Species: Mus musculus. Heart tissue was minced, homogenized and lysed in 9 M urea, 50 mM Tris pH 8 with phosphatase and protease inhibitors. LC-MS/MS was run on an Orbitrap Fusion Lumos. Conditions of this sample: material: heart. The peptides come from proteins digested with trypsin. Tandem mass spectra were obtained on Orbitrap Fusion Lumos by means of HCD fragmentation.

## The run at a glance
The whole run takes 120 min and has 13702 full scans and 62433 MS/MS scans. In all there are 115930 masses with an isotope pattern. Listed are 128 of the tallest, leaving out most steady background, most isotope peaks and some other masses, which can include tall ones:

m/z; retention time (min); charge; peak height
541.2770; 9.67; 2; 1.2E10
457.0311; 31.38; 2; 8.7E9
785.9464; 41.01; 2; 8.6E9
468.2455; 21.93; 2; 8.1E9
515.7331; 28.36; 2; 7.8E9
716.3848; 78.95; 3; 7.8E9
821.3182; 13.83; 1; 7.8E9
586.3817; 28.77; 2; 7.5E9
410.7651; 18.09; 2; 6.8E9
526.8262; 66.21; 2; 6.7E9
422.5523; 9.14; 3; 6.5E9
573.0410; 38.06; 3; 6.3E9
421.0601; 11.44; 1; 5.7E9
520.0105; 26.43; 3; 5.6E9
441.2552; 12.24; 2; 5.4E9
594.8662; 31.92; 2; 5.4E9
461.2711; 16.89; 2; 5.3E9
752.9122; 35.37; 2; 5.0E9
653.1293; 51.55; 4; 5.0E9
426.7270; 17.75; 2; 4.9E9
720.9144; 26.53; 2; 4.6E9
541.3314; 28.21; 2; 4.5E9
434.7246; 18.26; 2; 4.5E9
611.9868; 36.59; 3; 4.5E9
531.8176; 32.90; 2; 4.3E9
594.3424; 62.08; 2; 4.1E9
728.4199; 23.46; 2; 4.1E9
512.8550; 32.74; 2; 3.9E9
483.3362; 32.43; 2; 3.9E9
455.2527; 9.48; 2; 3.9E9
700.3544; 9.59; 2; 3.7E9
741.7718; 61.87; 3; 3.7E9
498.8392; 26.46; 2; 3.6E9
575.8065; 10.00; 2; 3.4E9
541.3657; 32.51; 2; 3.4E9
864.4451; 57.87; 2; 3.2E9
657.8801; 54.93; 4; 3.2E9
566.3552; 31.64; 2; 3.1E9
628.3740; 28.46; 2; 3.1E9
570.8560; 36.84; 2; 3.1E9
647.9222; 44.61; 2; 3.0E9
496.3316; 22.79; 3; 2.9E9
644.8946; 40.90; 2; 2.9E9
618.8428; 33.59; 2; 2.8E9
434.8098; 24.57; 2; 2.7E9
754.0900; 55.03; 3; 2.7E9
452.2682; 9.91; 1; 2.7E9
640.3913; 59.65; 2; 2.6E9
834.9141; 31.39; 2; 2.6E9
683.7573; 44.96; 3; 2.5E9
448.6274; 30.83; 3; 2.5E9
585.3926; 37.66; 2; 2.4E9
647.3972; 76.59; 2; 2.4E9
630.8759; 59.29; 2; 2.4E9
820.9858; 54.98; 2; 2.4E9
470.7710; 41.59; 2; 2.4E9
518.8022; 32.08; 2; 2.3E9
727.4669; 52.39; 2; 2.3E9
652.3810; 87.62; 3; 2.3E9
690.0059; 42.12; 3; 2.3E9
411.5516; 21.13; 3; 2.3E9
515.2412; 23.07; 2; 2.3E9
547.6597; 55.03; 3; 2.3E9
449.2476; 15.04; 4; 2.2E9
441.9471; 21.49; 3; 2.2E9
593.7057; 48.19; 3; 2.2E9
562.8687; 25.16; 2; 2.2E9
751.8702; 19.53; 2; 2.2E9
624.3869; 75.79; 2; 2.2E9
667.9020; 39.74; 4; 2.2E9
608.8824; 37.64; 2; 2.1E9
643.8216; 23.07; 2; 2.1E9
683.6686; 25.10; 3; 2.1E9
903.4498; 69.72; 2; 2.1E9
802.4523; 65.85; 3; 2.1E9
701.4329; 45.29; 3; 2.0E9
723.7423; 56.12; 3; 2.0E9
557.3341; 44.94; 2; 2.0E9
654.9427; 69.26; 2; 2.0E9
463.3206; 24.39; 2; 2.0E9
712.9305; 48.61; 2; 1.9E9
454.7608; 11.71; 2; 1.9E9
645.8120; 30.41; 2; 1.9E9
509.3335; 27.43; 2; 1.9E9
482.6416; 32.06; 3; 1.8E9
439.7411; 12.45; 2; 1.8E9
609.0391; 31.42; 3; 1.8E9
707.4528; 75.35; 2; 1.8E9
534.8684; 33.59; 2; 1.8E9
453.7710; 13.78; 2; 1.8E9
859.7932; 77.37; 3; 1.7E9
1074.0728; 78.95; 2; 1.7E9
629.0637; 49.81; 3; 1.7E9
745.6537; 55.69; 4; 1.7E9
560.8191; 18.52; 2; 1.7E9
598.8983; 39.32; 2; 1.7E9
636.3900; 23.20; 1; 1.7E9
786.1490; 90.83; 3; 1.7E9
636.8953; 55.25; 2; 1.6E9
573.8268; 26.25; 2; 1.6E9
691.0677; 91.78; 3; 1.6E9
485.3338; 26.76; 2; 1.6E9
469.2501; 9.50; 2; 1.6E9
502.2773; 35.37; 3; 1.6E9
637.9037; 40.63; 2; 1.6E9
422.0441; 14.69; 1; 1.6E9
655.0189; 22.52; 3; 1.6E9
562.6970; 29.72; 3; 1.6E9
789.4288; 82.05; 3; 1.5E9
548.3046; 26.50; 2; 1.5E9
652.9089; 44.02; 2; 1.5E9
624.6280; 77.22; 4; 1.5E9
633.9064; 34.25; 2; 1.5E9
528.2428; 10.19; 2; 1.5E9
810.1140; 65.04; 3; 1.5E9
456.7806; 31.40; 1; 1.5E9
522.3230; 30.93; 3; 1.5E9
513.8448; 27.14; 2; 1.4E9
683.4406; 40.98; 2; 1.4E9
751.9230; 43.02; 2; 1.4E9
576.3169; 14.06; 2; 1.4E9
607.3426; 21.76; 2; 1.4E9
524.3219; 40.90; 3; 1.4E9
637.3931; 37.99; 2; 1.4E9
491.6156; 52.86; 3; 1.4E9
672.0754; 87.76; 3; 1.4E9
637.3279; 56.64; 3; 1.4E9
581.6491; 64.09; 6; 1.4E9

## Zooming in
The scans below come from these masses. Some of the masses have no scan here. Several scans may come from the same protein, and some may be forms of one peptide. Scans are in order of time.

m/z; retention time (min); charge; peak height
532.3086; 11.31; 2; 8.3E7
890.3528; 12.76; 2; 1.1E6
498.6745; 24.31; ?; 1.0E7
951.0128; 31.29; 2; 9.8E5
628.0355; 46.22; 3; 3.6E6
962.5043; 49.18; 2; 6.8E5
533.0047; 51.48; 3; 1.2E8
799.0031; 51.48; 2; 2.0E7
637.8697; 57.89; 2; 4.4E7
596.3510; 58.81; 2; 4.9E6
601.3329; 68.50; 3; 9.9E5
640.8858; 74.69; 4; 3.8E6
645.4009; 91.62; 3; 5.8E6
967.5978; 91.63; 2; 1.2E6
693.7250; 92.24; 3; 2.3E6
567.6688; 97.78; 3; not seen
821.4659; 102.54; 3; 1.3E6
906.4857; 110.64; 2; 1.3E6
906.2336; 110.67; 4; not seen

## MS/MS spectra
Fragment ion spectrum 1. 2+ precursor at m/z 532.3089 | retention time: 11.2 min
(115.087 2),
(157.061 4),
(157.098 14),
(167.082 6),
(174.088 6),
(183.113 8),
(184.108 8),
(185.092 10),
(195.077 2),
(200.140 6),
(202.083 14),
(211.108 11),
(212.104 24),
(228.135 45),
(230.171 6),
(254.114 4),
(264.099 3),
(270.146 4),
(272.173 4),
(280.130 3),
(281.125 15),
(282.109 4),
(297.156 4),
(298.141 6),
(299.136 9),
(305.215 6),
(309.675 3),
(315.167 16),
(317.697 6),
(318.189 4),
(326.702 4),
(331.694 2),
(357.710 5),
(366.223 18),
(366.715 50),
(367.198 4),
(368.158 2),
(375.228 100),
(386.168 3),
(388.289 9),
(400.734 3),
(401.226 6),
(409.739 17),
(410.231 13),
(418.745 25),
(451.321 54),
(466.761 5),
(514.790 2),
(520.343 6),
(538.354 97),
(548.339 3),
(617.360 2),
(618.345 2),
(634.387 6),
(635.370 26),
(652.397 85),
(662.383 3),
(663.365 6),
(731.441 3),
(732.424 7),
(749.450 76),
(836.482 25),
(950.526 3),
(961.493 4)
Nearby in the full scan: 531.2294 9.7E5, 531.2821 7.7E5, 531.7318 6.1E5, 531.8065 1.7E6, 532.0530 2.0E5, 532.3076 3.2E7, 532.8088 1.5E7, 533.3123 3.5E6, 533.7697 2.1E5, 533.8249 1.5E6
Possible sequences: none found

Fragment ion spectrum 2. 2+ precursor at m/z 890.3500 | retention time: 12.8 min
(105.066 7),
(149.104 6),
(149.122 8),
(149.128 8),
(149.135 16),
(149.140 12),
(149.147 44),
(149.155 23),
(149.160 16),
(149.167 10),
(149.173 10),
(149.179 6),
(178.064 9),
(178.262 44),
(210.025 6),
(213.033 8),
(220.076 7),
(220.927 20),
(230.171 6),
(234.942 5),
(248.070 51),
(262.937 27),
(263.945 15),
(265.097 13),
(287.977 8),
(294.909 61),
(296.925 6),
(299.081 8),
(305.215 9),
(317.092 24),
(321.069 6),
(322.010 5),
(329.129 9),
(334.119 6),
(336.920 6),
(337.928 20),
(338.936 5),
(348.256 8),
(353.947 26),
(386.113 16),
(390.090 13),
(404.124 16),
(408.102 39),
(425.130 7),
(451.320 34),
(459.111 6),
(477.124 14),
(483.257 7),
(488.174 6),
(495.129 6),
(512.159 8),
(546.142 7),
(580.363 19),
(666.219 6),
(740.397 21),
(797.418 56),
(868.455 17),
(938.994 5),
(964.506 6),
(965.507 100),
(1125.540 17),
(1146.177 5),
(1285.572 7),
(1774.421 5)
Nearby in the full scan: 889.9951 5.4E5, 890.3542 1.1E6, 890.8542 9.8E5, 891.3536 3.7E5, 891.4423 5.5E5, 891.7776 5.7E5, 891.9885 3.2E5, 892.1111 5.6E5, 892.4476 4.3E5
Possible sequences:
1. SC(cam)C(cam)SC(cam)C(cam)PAGC(cam)EK(tmtpro): 99%
Source protein: Metallothionein-3 (Mt3, P28184)
Peak labels: [(451.320, "y1"), (580.363, "y2"), (740.397, "y3"), (797.418, "y4"), (868.455, "y5"), (965.507, "y6"), (483.257, "y6^2"), (1125.540, "y7"), (1285.572, "y8"), (248.070, "b2"), (408.102, "b3"), (495.129, "b4"), (390.090, "b3-H2O"), (477.124, "b4-H2O"), (220.076, "a2"), (329.129, "int. C(cam)PA"), (305.215, "intact tag")]

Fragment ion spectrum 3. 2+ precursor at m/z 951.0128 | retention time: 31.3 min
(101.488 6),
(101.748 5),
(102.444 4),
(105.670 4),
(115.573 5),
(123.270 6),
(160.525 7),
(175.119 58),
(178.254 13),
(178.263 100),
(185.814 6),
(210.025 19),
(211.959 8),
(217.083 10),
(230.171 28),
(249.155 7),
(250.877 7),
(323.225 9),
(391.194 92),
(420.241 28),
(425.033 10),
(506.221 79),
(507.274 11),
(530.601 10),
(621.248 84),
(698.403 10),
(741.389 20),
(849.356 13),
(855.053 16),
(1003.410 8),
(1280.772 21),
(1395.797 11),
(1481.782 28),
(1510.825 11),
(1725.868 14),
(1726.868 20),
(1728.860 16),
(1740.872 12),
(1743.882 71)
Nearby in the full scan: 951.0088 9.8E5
Possible sequences:
1. (tmtpro)-DSIK(tmtpro)LDDDSER: 99%
Source protein: Cullin-associated NEDD8-dissociated protein 1 (Cand1, Q6ZQ38)
Peak labels: [(175.119, "y1"), (391.194, "y3"), (506.221, "y4"), (621.248, "y5"), (849.356, "y7"), (1481.782, "y10"), (741.389, "y10^2"), (420.241, "b1"), (507.274, "b2"), (1280.772, "b6"), (1395.797, "b7"), (698.403, "b7^2"), (1510.825, "b8"), (217.083, "int. SE")]

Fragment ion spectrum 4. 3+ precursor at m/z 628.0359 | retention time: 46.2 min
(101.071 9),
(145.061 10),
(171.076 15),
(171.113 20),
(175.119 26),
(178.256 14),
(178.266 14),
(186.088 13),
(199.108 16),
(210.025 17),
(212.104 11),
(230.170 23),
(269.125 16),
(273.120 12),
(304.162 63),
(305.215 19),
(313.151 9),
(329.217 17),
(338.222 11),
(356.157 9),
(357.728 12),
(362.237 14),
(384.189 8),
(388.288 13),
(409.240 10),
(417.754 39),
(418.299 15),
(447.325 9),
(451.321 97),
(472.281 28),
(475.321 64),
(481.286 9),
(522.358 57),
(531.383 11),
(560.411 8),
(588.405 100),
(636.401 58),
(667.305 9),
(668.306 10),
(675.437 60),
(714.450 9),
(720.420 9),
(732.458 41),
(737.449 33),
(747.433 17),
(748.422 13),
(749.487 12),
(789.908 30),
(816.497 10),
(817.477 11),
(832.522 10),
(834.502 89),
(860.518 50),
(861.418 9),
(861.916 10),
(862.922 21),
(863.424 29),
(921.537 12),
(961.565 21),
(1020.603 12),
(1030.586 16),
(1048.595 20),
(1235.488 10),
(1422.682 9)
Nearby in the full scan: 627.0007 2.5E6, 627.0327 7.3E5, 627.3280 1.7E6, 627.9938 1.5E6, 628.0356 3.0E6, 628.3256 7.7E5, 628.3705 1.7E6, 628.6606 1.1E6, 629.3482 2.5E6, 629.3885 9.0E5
Possible sequences:
1. (tmtpro)-GLLSGQTSPTNAK(tmtpro): 99%
Source protein: BLOC-1-related complex subunit 5 (Borcs5, Q9D920)
Peak labels: [(451.321, "y1"), (522.358, "y2"), (636.401, "y3"), (737.449, "y4"), (834.502, "y5"), (417.754, "y5^2"), (921.537, "y6"), (362.237, "b1"), (475.321, "b2"), (588.405, "b3"), (675.437, "b4"), (732.458, "b5"), (860.518, "b6"), (961.565, "b7"), (1048.595, "b8"), (720.420, "y4-NH3"), (816.497, "y5-H2O"), (817.477, "y5-NH3"), (409.240, "y5-NH3^2"), (714.450, "b5-H2O"), (1030.586, "b8-H2O"), (447.325, "a2"), (560.411, "a3"), (832.522, "a6"), (1020.603, "a8"), (145.061, "int. SG"), (171.113, "int. PT-CO"), (186.088, "int. GQ"), (199.108, "int. PT"), (273.120, "int. SGQ"), (313.151, "int. PTN"), (384.189, "int. PTNA"), (101.071, "imm(Q)"), (305.215, "intact tag")]

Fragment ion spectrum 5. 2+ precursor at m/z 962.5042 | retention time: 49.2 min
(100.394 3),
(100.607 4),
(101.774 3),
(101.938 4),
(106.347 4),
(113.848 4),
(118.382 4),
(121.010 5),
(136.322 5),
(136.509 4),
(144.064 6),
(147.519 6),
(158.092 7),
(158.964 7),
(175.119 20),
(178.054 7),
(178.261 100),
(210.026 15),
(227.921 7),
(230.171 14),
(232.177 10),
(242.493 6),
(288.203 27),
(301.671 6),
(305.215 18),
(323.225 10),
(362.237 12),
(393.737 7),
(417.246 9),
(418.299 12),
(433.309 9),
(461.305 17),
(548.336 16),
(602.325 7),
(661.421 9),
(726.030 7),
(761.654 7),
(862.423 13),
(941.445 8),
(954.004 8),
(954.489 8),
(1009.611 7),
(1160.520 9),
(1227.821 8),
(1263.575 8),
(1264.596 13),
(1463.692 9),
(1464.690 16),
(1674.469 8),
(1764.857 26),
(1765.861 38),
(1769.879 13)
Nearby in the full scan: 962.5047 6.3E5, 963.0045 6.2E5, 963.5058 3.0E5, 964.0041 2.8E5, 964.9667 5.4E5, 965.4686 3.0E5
Possible sequences:
1. (tmtpro)-GVSLSNAEGTASEEIR: 99%
Source protein: Dystonin (Dst, Q91ZU6)
Peak labels: [(175.119, "y1"), (288.203, "y2"), (417.246, "y3"), (862.423, "y8"), (1263.575, "y12"), (1463.692, "y14"), (362.237, "b1"), (461.305, "b2"), (548.336, "b3"), (661.421, "b4"), (158.092, "y1-NH3"), (433.309, "a2"), (305.215, "intact tag"), (1464.690, "y14 M+1")]

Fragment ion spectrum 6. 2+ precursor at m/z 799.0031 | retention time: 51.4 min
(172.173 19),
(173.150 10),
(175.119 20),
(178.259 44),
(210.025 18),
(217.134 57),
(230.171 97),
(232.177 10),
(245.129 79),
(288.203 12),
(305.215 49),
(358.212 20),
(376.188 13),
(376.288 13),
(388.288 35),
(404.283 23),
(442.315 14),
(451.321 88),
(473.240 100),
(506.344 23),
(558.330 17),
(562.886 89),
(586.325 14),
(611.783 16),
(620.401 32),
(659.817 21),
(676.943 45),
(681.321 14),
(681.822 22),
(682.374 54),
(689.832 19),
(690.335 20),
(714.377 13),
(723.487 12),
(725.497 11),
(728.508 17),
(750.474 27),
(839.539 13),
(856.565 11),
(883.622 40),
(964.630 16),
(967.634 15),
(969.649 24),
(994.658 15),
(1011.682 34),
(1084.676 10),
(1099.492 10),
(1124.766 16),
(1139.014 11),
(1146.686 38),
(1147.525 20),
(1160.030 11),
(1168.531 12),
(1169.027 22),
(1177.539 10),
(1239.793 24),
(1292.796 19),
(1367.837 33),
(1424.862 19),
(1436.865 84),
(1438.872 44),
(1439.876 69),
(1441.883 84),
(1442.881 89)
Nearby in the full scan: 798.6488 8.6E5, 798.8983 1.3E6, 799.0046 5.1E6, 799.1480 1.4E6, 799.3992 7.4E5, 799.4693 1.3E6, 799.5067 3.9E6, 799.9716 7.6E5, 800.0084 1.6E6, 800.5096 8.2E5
Possible sequences:
1. PFLDIQK(tmtpro)K(tmtpro): 99%
Source protein: NADH dehydrogenase [ubiquinone] iron-sulfur protein 5 (Ndufs5, Q99LY9)
Peak labels: [(451.321, "y1"), (883.622, "y2"), (1011.682, "y3"), (1124.766, "y4"), (562.886, "y4^2"), (1239.793, "y5"), (620.401, "y5^2"), (676.943, "y6^2"), (750.474, "y7^2"), (245.129, "b2"), (358.212, "b3"), (473.240, "b4"), (586.325, "b5"), (714.377, "b6"), (1146.686, "b7"), (994.658, "y3-NH3"), (217.134, "a2"), (558.330, "a5"), (376.188, "int. FLD"), (305.215, "intact tag")]

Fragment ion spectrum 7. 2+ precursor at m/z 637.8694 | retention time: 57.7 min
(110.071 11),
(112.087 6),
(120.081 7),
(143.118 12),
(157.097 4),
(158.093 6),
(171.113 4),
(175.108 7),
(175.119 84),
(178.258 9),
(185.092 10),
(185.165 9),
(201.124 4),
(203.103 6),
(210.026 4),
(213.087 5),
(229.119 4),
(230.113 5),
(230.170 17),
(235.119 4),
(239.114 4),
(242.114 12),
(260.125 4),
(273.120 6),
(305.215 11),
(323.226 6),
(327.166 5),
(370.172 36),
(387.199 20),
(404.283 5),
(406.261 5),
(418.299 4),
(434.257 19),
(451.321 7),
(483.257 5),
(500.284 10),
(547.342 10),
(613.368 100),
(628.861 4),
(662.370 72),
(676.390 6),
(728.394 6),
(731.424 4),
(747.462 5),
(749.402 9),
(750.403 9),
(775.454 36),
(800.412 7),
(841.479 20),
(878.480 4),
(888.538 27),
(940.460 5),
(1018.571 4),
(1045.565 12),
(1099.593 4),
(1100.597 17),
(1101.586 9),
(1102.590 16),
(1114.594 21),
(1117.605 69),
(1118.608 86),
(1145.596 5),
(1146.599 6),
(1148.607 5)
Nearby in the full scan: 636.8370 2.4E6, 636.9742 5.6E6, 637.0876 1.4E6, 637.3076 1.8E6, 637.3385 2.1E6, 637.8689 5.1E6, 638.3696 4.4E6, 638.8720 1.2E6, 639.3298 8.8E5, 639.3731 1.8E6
Possible sequences:
1. (tmtpro)-EIDILPDR: 99%
Source protein: [Pyruvate dehydrogenase (acetyl-transferring)] kinase isozyme 4, mitochondrial (Pdk4, O70571)
Peak labels: [(175.119, "y1"), (387.199, "y3"), (500.284, "y4"), (613.368, "y5"), (728.394, "y6"), (841.479, "y7"), (434.257, "b1"), (547.342, "b2"), (662.370, "b3"), (775.454, "b4"), (888.538, "b5"), (158.093, "y1-NH3"), (273.120, "y2-NH3"), (370.172, "y3-NH3"), (483.257, "y4-NH3"), (406.261, "a1"), (747.462, "a4"), (628.861, "parent-H2O^2"), (185.092, "int. PD-CO"), (201.124, "int. ID-CO"), (213.087, "int. PD"), (229.119, "int. ID"), (112.087, "imm(R-NH3)"), (305.215, "intact tag")]

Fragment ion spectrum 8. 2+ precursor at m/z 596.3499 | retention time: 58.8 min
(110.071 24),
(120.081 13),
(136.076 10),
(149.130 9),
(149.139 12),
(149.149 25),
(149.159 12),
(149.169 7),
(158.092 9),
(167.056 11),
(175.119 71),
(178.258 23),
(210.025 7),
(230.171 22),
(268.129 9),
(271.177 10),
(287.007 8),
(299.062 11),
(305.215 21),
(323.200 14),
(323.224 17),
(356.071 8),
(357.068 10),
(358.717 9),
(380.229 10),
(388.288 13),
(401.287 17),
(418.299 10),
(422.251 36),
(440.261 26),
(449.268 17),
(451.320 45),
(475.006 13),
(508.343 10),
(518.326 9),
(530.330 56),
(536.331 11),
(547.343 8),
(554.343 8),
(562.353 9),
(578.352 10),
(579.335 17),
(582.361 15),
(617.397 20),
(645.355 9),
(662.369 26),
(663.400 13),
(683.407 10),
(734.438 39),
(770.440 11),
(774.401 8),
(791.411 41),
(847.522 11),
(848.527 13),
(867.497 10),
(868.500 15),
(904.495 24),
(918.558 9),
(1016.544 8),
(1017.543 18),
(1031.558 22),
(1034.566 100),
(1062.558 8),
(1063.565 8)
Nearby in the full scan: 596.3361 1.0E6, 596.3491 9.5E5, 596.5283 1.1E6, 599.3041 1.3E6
Possible sequences:
1. (tmtpro)-LEDELLR: 90%
2. (tmtpro)-LEDEILR: 10%
Source protein: Synemin (Synm, Q70IV5) (or a close relative)
Peak labels under the best match: [(175.119, "y1"), (401.287, "y3"), (530.330, "y4"), (645.355, "y5"), (774.401, "y6"), (418.299, "b1"), (547.343, "b2"), (662.369, "b3"), (791.411, "b4"), (904.495, "b5"), (158.092, "y1-NH3"), (271.177, "y2-NH3"), (305.215, "intact tag")]

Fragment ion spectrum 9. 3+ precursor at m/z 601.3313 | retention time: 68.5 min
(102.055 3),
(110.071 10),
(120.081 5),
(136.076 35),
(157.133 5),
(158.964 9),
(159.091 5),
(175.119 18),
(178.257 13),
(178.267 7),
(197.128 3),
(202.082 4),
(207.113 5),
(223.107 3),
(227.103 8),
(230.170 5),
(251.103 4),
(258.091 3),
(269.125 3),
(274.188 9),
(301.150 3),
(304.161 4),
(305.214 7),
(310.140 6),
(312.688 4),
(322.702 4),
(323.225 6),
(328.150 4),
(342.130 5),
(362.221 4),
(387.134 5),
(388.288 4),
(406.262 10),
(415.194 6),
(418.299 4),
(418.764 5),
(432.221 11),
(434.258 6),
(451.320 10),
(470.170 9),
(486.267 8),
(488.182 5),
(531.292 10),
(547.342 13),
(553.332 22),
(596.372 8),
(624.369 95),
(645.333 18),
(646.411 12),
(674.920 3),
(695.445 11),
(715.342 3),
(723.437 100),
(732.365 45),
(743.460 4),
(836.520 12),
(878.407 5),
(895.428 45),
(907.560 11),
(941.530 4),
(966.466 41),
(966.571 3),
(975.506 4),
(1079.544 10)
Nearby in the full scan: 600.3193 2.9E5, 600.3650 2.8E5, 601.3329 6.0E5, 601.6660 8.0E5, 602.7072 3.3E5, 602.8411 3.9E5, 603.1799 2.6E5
Possible sequences:
1. (tmtpro)-TFAVLAYSNVQER: 99%
Source protein: Protein cereblon (Crbn, Q8C7D2)
Peak labels: [(175.119, "y1"), (304.161, "y2"), (432.221, "y3"), (531.292, "y4"), (645.333, "y5"), (732.365, "y6"), (895.428, "y7"), (966.466, "y8"), (1079.544, "y9"), (406.262, "b1"), (553.332, "b2"), (624.369, "b3"), (723.437, "b4"), (836.520, "b5"), (907.560, "b6"), (415.194, "y3-NH3"), (715.342, "y6-NH3"), (878.407, "y7-NH3"), (596.372, "a3"), (695.445, "a4"), (202.082, "int. SN"), (223.107, "int. YS-CO"), (251.103, "int. YS"), (301.150, "int. SNV"), (102.055, "imm(E)"), (120.081, "imm(F)"), (136.076, "imm(Y)"), (305.214, "intact tag")]

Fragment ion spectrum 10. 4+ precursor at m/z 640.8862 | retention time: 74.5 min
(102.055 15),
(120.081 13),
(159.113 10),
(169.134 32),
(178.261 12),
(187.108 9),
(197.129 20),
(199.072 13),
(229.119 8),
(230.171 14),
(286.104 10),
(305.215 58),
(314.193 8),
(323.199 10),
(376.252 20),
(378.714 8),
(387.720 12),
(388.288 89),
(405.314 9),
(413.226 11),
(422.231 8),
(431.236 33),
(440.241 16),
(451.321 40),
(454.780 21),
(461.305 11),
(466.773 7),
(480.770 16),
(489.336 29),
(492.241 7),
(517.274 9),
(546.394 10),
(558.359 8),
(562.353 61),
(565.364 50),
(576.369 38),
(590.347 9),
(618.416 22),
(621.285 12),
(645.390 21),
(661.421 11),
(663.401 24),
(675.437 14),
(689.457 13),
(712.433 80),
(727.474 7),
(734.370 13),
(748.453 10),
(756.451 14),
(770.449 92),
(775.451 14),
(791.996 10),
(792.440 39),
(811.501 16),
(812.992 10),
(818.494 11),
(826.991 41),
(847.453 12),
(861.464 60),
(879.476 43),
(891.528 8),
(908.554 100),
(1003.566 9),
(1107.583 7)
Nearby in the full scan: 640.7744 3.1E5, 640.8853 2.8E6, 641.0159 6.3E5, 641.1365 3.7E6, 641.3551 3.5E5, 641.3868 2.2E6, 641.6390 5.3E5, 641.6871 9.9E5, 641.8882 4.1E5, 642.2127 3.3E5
Possible sequences:
1. (tmtpro)-ALSSESVEK(tmtpro)LPVFNK(tmtpro): 99%
Source protein: [Pyruvate dehydrogenase (acetyl-transferring)] kinase isozyme 4, mitochondrial (Pdk4, O70571)
Peak labels: [(451.321, "y1"), (565.364, "y2"), (712.433, "y3"), (811.501, "y4"), (908.554, "y5"), (454.780, "y5^2"), (727.474, "y7^2"), (791.996, "y8^2"), (376.252, "b1"), (489.336, "b2"), (576.369, "b3"), (663.401, "b4"), (792.440, "b5"), (879.476, "b6"), (1107.583, "b8"), (770.449, "b9^2"), (826.991, "b10^2"), (891.528, "y5-NH3"), (558.359, "b3-H2O"), (645.390, "b4-H2O"), (861.464, "b6-H2O"), (159.113, "int. SV-CO"), (169.134, "int. PV-CO"), (187.108, "int. SV"), (197.129, "int. PV"), (229.119, "int. VE"), (546.394, "int. K(tmtpro)L"), (562.353, "int. EK(tmtpro)"), (661.421, "int. VEK(tmtpro)"), (675.437, "int. EK(tmtpro)L"), (748.453, "int. SVEK(tmtpro)"), (102.055, "imm(E)"), (120.081, "imm(F)"), (305.215, "intact tag")]

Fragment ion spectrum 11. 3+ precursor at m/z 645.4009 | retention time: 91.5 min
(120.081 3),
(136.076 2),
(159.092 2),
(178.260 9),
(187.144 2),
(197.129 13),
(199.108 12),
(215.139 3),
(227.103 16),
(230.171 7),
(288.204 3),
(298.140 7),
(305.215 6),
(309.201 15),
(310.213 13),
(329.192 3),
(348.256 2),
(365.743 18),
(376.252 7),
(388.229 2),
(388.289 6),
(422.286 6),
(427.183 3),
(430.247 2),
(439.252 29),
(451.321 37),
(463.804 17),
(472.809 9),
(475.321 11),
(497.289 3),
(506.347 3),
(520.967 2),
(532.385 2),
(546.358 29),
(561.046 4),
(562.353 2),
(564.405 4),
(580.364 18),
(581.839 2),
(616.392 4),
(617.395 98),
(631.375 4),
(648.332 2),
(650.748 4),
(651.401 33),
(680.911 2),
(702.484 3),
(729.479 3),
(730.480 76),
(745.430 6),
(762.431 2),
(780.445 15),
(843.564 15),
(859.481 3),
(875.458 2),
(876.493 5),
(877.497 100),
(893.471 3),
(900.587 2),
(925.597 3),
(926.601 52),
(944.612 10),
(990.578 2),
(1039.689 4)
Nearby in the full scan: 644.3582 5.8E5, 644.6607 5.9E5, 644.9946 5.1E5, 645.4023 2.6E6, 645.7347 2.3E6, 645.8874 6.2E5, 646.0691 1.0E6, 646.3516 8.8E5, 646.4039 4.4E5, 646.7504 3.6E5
Possible sequences:
1. (tmtpro)-AVAALLTIPEAEK(tmtpro): 99%
Source protein: Cullin-associated NEDD8-dissociated protein 1 (Cand1, Q6ZQ38)
Peak labels: [(451.321, "y1"), (580.364, "y2"), (651.401, "y3"), (780.445, "y4"), (877.497, "y5"), (439.252, "y5^2"), (990.578, "y6"), (376.252, "b1"), (475.321, "b2"), (546.358, "b3"), (617.395, "b4"), (730.480, "b5"), (843.564, "b6"), (944.612, "b7"), (562.353, "y2-H2O"), (762.431, "y4-H2O"), (859.481, "y5-H2O"), (430.247, "y5-H2O^2"), (926.601, "b7-H2O"), (1039.689, "b8-H2O"), (348.256, "a1"), (702.484, "a5"), (187.144, "int. LT-CO"), (197.129, "int. LT-H2O"), (199.108, "int. PE-CO"), (215.139, "int. LT"), (227.103, "int. PE"), (298.140, "int. PEA"), (427.183, "int. PEAE"), (305.215, "intact tag")]

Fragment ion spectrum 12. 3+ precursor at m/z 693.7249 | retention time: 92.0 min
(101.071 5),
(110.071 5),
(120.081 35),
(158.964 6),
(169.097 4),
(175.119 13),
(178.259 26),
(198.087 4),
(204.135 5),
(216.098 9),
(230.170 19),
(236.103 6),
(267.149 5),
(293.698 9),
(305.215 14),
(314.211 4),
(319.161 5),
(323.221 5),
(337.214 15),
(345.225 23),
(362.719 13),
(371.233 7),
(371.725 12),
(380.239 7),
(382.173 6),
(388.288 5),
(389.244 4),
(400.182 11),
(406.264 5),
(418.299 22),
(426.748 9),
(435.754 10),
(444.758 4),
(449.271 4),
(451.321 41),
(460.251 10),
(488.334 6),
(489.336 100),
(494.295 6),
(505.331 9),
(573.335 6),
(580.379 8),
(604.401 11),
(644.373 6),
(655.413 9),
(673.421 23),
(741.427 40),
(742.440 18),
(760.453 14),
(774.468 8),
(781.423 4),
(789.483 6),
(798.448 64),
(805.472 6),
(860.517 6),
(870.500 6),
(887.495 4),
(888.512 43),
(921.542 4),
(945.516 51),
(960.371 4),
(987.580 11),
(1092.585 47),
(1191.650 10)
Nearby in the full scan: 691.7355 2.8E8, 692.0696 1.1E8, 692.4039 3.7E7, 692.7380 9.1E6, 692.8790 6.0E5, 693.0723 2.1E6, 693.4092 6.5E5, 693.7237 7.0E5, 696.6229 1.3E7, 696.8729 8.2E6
Possible sequences:
1. (tmtpro)-LAPSSQVFFGPALDAVR: 99%
Source protein: Endothelial cell-selective adhesion molecule (Esam, Q925F2)
Peak labels: [(175.119, "y1"), (345.225, "y3"), (460.251, "y4"), (573.335, "y5"), (644.373, "y6"), (741.427, "y7"), (798.448, "y8"), (945.516, "y9"), (1092.585, "y10"), (1191.650, "y11"), (418.299, "b1"), (489.336, "b2"), (673.421, "b4"), (760.453, "b5"), (888.512, "b6"), (987.580, "b7"), (781.423, "y8-NH3"), (655.413, "b4-H2O"), (742.440, "b5-H2O"), (870.500, "b6-H2O"), (860.517, "a6"), (169.097, "int. AP"), (198.087, "int. SQ-H2O"), (216.098, "int. SQ"), (400.182, "int. PSSQ"), (101.071, "imm(Q)"), (120.081, "imm(F)"), (305.215, "intact tag")]

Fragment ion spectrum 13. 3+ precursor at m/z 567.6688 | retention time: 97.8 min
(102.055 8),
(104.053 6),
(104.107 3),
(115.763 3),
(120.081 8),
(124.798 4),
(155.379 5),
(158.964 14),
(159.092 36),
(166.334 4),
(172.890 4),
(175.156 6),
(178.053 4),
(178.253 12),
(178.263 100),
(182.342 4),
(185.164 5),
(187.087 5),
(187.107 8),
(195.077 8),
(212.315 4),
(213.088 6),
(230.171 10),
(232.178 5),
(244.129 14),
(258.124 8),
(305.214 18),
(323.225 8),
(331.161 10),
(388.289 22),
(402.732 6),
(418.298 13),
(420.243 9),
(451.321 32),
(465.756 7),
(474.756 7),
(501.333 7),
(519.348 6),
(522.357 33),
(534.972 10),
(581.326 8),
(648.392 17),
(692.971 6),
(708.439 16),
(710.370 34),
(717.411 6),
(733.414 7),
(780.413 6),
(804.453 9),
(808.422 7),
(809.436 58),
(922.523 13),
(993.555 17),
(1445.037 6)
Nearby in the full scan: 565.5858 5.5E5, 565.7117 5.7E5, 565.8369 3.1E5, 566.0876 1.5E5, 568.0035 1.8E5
Possible sequences:
1. (tmtpro)-FEEVLAWAK(tmtpro): 99%
Source protein: Dystonin (Dst, Q91ZU6)
Peak labels: [(451.321, "y1"), (522.357, "y2"), (708.439, "y3"), (581.326, "b2"), (710.370, "b3"), (809.436, "b4"), (922.523, "b5"), (993.555, "b6"), (102.055, "imm(E)"), (120.081, "imm(F)"), (159.092, "imm(W)"), (305.214, "intact tag")]

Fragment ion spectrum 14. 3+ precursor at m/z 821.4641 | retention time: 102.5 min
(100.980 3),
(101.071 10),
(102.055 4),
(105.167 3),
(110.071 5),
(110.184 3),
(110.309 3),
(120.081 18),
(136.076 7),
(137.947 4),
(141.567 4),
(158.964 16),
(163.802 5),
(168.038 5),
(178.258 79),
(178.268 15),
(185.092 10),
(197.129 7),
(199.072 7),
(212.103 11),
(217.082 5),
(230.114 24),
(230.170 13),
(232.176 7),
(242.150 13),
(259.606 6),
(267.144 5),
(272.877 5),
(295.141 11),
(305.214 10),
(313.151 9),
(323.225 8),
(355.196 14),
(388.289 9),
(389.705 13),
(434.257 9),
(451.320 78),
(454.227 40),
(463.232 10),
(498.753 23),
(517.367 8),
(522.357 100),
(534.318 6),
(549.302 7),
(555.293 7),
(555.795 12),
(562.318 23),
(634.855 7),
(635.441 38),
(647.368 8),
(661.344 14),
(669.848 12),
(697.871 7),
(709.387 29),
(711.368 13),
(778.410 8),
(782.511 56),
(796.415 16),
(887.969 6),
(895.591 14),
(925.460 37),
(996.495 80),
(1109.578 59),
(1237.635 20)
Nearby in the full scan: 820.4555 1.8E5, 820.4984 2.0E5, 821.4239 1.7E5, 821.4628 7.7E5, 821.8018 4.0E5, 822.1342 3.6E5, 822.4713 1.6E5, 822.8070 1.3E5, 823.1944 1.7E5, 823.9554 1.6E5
Possible sequences:
1. (tmtpro)-EQFSEALQTTQIFLAK(tmtpro): 99%
Source protein: Dystonin (Dst, Q91ZU6)
Peak labels: [(451.320, "y1"), (522.357, "y2"), (635.441, "y3"), (782.511, "y4"), (895.591, "y5"), (434.257, "b1"), (562.318, "b2"), (709.387, "b3"), (796.415, "b4"), (925.460, "b5"), (996.495, "b6"), (1109.578, "b7"), (1237.635, "b8"), (778.410, "b4-H2O"), (534.318, "a2"), (199.072, "int. SE-H2O"), (212.103, "int. QT-H2O"), (217.082, "int. SE"), (230.114, "int. QT"), (242.150, "int. LQ"), (101.071, "imm(Q)"), (102.055, "imm(E)"), (120.081, "imm(F)"), (305.214, "intact tag")]

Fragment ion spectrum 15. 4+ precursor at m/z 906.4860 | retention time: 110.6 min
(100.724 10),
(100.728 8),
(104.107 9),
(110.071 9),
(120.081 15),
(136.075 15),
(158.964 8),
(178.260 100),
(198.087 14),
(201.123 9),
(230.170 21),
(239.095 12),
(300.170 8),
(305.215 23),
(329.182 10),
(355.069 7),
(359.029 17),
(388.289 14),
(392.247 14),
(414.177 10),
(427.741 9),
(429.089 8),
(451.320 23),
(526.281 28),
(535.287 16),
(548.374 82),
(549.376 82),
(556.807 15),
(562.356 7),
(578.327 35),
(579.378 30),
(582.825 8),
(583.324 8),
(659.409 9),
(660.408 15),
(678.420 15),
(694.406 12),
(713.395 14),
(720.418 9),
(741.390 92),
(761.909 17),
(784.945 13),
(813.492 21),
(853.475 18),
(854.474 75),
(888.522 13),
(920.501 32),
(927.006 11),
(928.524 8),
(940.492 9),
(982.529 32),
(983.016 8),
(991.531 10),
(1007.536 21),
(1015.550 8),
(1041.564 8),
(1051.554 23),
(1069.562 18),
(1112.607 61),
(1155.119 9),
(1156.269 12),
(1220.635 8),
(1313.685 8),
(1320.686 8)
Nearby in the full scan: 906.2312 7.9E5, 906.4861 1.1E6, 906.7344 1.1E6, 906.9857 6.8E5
Possible sequences:
1. (tmtpro)-SWYIQSLMDLVEFHEK(tmtpro)SPEDQK(tmtpro) with an M+1 precursor: 99%
Source protein: [Pyruvate dehydrogenase (acetyl-transferring)] kinase isozyme 4, mitochondrial (Pdk4, O70571)
Peak labels: [(451.320, "y1"), (579.378, "y2"), (694.406, "y3"), (920.501, "y5"), (1007.536, "y6"), (720.418, "y7^2"), (784.945, "y8^2"), (853.475, "y9^2"), (927.006, "y10^2"), (991.531, "y11^2"), (1155.119, "y14^2"), (1220.635, "y15^2"), (1320.686, "y17^2"), (1015.550, "y20^3"), (761.909, "y20^4"), (392.247, "b1"), (578.327, "b2"), (741.390, "b3"), (854.474, "b4"), (982.529, "b5"), (1069.562, "b6"), (1313.685, "b8"), (562.356, "y2-NH3"), (983.016, "y11-NH3^2"), (1051.554, "b6-H2O"), (713.395, "a3"), (1041.564, "a6"), (201.123, "int. SL"), (329.182, "int. IQS"), (414.177, "int. EFH"), (110.071, "imm(H)"), (120.081, "imm(F)"), (136.075, "imm(Y)"), (305.215, "intact tag")]

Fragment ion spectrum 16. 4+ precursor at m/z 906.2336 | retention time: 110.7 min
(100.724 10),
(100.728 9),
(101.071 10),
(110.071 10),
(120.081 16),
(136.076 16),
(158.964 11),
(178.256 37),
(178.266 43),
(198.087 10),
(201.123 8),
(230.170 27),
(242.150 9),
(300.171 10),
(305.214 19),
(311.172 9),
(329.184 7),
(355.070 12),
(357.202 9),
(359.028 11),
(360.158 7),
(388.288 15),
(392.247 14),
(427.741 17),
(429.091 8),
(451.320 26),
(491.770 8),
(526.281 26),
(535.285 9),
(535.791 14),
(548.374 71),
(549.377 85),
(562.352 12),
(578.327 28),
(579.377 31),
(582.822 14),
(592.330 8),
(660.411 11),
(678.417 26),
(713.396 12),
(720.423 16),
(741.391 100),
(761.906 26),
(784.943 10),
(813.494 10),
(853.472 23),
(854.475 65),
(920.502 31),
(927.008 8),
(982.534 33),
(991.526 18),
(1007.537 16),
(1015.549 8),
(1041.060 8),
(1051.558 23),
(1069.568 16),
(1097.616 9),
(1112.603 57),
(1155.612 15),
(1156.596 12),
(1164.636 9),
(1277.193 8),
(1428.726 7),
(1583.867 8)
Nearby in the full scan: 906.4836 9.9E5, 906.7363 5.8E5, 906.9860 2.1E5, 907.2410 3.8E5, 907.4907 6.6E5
Possible sequences:
1. (tmtpro)-SWYIQSLMDLVEFHEK(tmtpro)SPEDQK(tmtpro): 99%
Source protein: [Pyruvate dehydrogenase (acetyl-transferring)] kinase isozyme 4, mitochondrial (Pdk4, O70571)
Peak labels: [(451.320, "y1"), (579.377, "y2"), (920.502, "y5"), (1007.537, "y6"), (720.423, "y7^2"), (784.943, "y8^2"), (853.472, "y9^2"), (927.008, "y10^2"), (991.526, "y11^2"), (1041.060, "y12^2"), (1097.616, "y13^2"), (1277.193, "y16^2"), (761.906, "y20^4"), (392.247, "b1"), (578.327, "b2"), (741.391, "b3"), (854.475, "b4"), (982.534, "b5"), (1069.568, "b6"), (1428.726, "b9"), (562.352, "y2-NH3"), (1051.558, "b6-H2O"), (1164.636, "b7-H2O"), (713.396, "a3"), (201.123, "int. SL"), (242.150, "int. IQ"), (311.172, "int. IQS-H2O"), (329.184, "int. IQS"), (360.158, "int. LMD"), (101.071, "imm(Q)"), (110.071, "imm(H)"), (120.081, "imm(F)"), (136.076, "imm(Y)"), (305.214, "intact tag")]

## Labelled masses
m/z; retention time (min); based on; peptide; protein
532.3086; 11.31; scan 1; no label; -
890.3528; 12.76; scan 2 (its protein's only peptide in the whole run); SC(cam)C(cam)SC(cam)C(cam)PAGC(cam)EK(tmtpro); Mt3 (rests on one peptide)
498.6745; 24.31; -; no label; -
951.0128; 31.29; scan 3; (tmtpro)-DSIK(tmtpro)LDDDSER; Cand1
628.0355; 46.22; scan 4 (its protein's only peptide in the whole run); (tmtpro)-GLLSGQTSPTNAK(tmtpro); Borcs5 (rests on one peptide)
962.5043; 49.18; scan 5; (tmtpro)-GVSLSNAEGTASEEIR; Dst
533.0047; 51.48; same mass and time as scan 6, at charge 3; PFLDIQK(tmtpro)K(tmtpro); Ndufs5
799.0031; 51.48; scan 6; PFLDIQK(tmtpro)K(tmtpro); Ndufs5
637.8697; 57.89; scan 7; (tmtpro)-EIDILPDR; Pdk4
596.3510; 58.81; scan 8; (tmtpro)-LEDELLR; Synm (or a close relative)
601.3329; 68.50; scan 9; (tmtpro)-TFAVLAYSNVQER; Crbn
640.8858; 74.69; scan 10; (tmtpro)-ALSSESVEK(tmtpro)LPVFNK(tmtpro); Pdk4
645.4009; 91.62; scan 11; (tmtpro)-AVAALLTIPEAEK(tmtpro); Cand1
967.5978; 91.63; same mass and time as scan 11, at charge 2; (tmtpro)-AVAALLTIPEAEK(tmtpro); Cand1
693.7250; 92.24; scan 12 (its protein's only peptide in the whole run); (tmtpro)-LAPSSQVFFGPALDAVR; Esam (rests on one peptide)
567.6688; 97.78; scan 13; (tmtpro)-FEEVLAWAK(tmtpro); Dst
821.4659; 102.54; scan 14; (tmtpro)-EQFSEALQTTQIFLAK(tmtpro); Dst
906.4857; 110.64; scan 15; (tmtpro)-SWYIQSLMDLVEFHEK(tmtpro)SPEDQK(tmtpro) with an M+1 precursor; Pdk4
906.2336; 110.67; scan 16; (tmtpro)-SWYIQSLMDLVEFHEK(tmtpro)SPEDQK(tmtpro); Pdk4

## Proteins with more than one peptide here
- Scans 3 and 11: 2 peptides of Cullin-associated NEDD8-dissociated protein 1 (Cand1, Q6ZQ38). These scans cover residues 37-47 and 1179-1191 of its 1230 residues.
- Scans 5, 13 and 14: 3 peptides of Dystonin (Dst, Q91ZU6). These scans cover residues 1485-1500, 2682-2697 and 6834-6842 of its 7393 residues.
- Scans 7, 10, 15 and 16: 3 peptides of [Pyruvate dehydrogenase (acetyl-transferring)] kinase isozyme 4, mitochondrial (Pdk4, O70571). These scans cover residues 71-78, 90-111 and 366-380 of its 412 residues.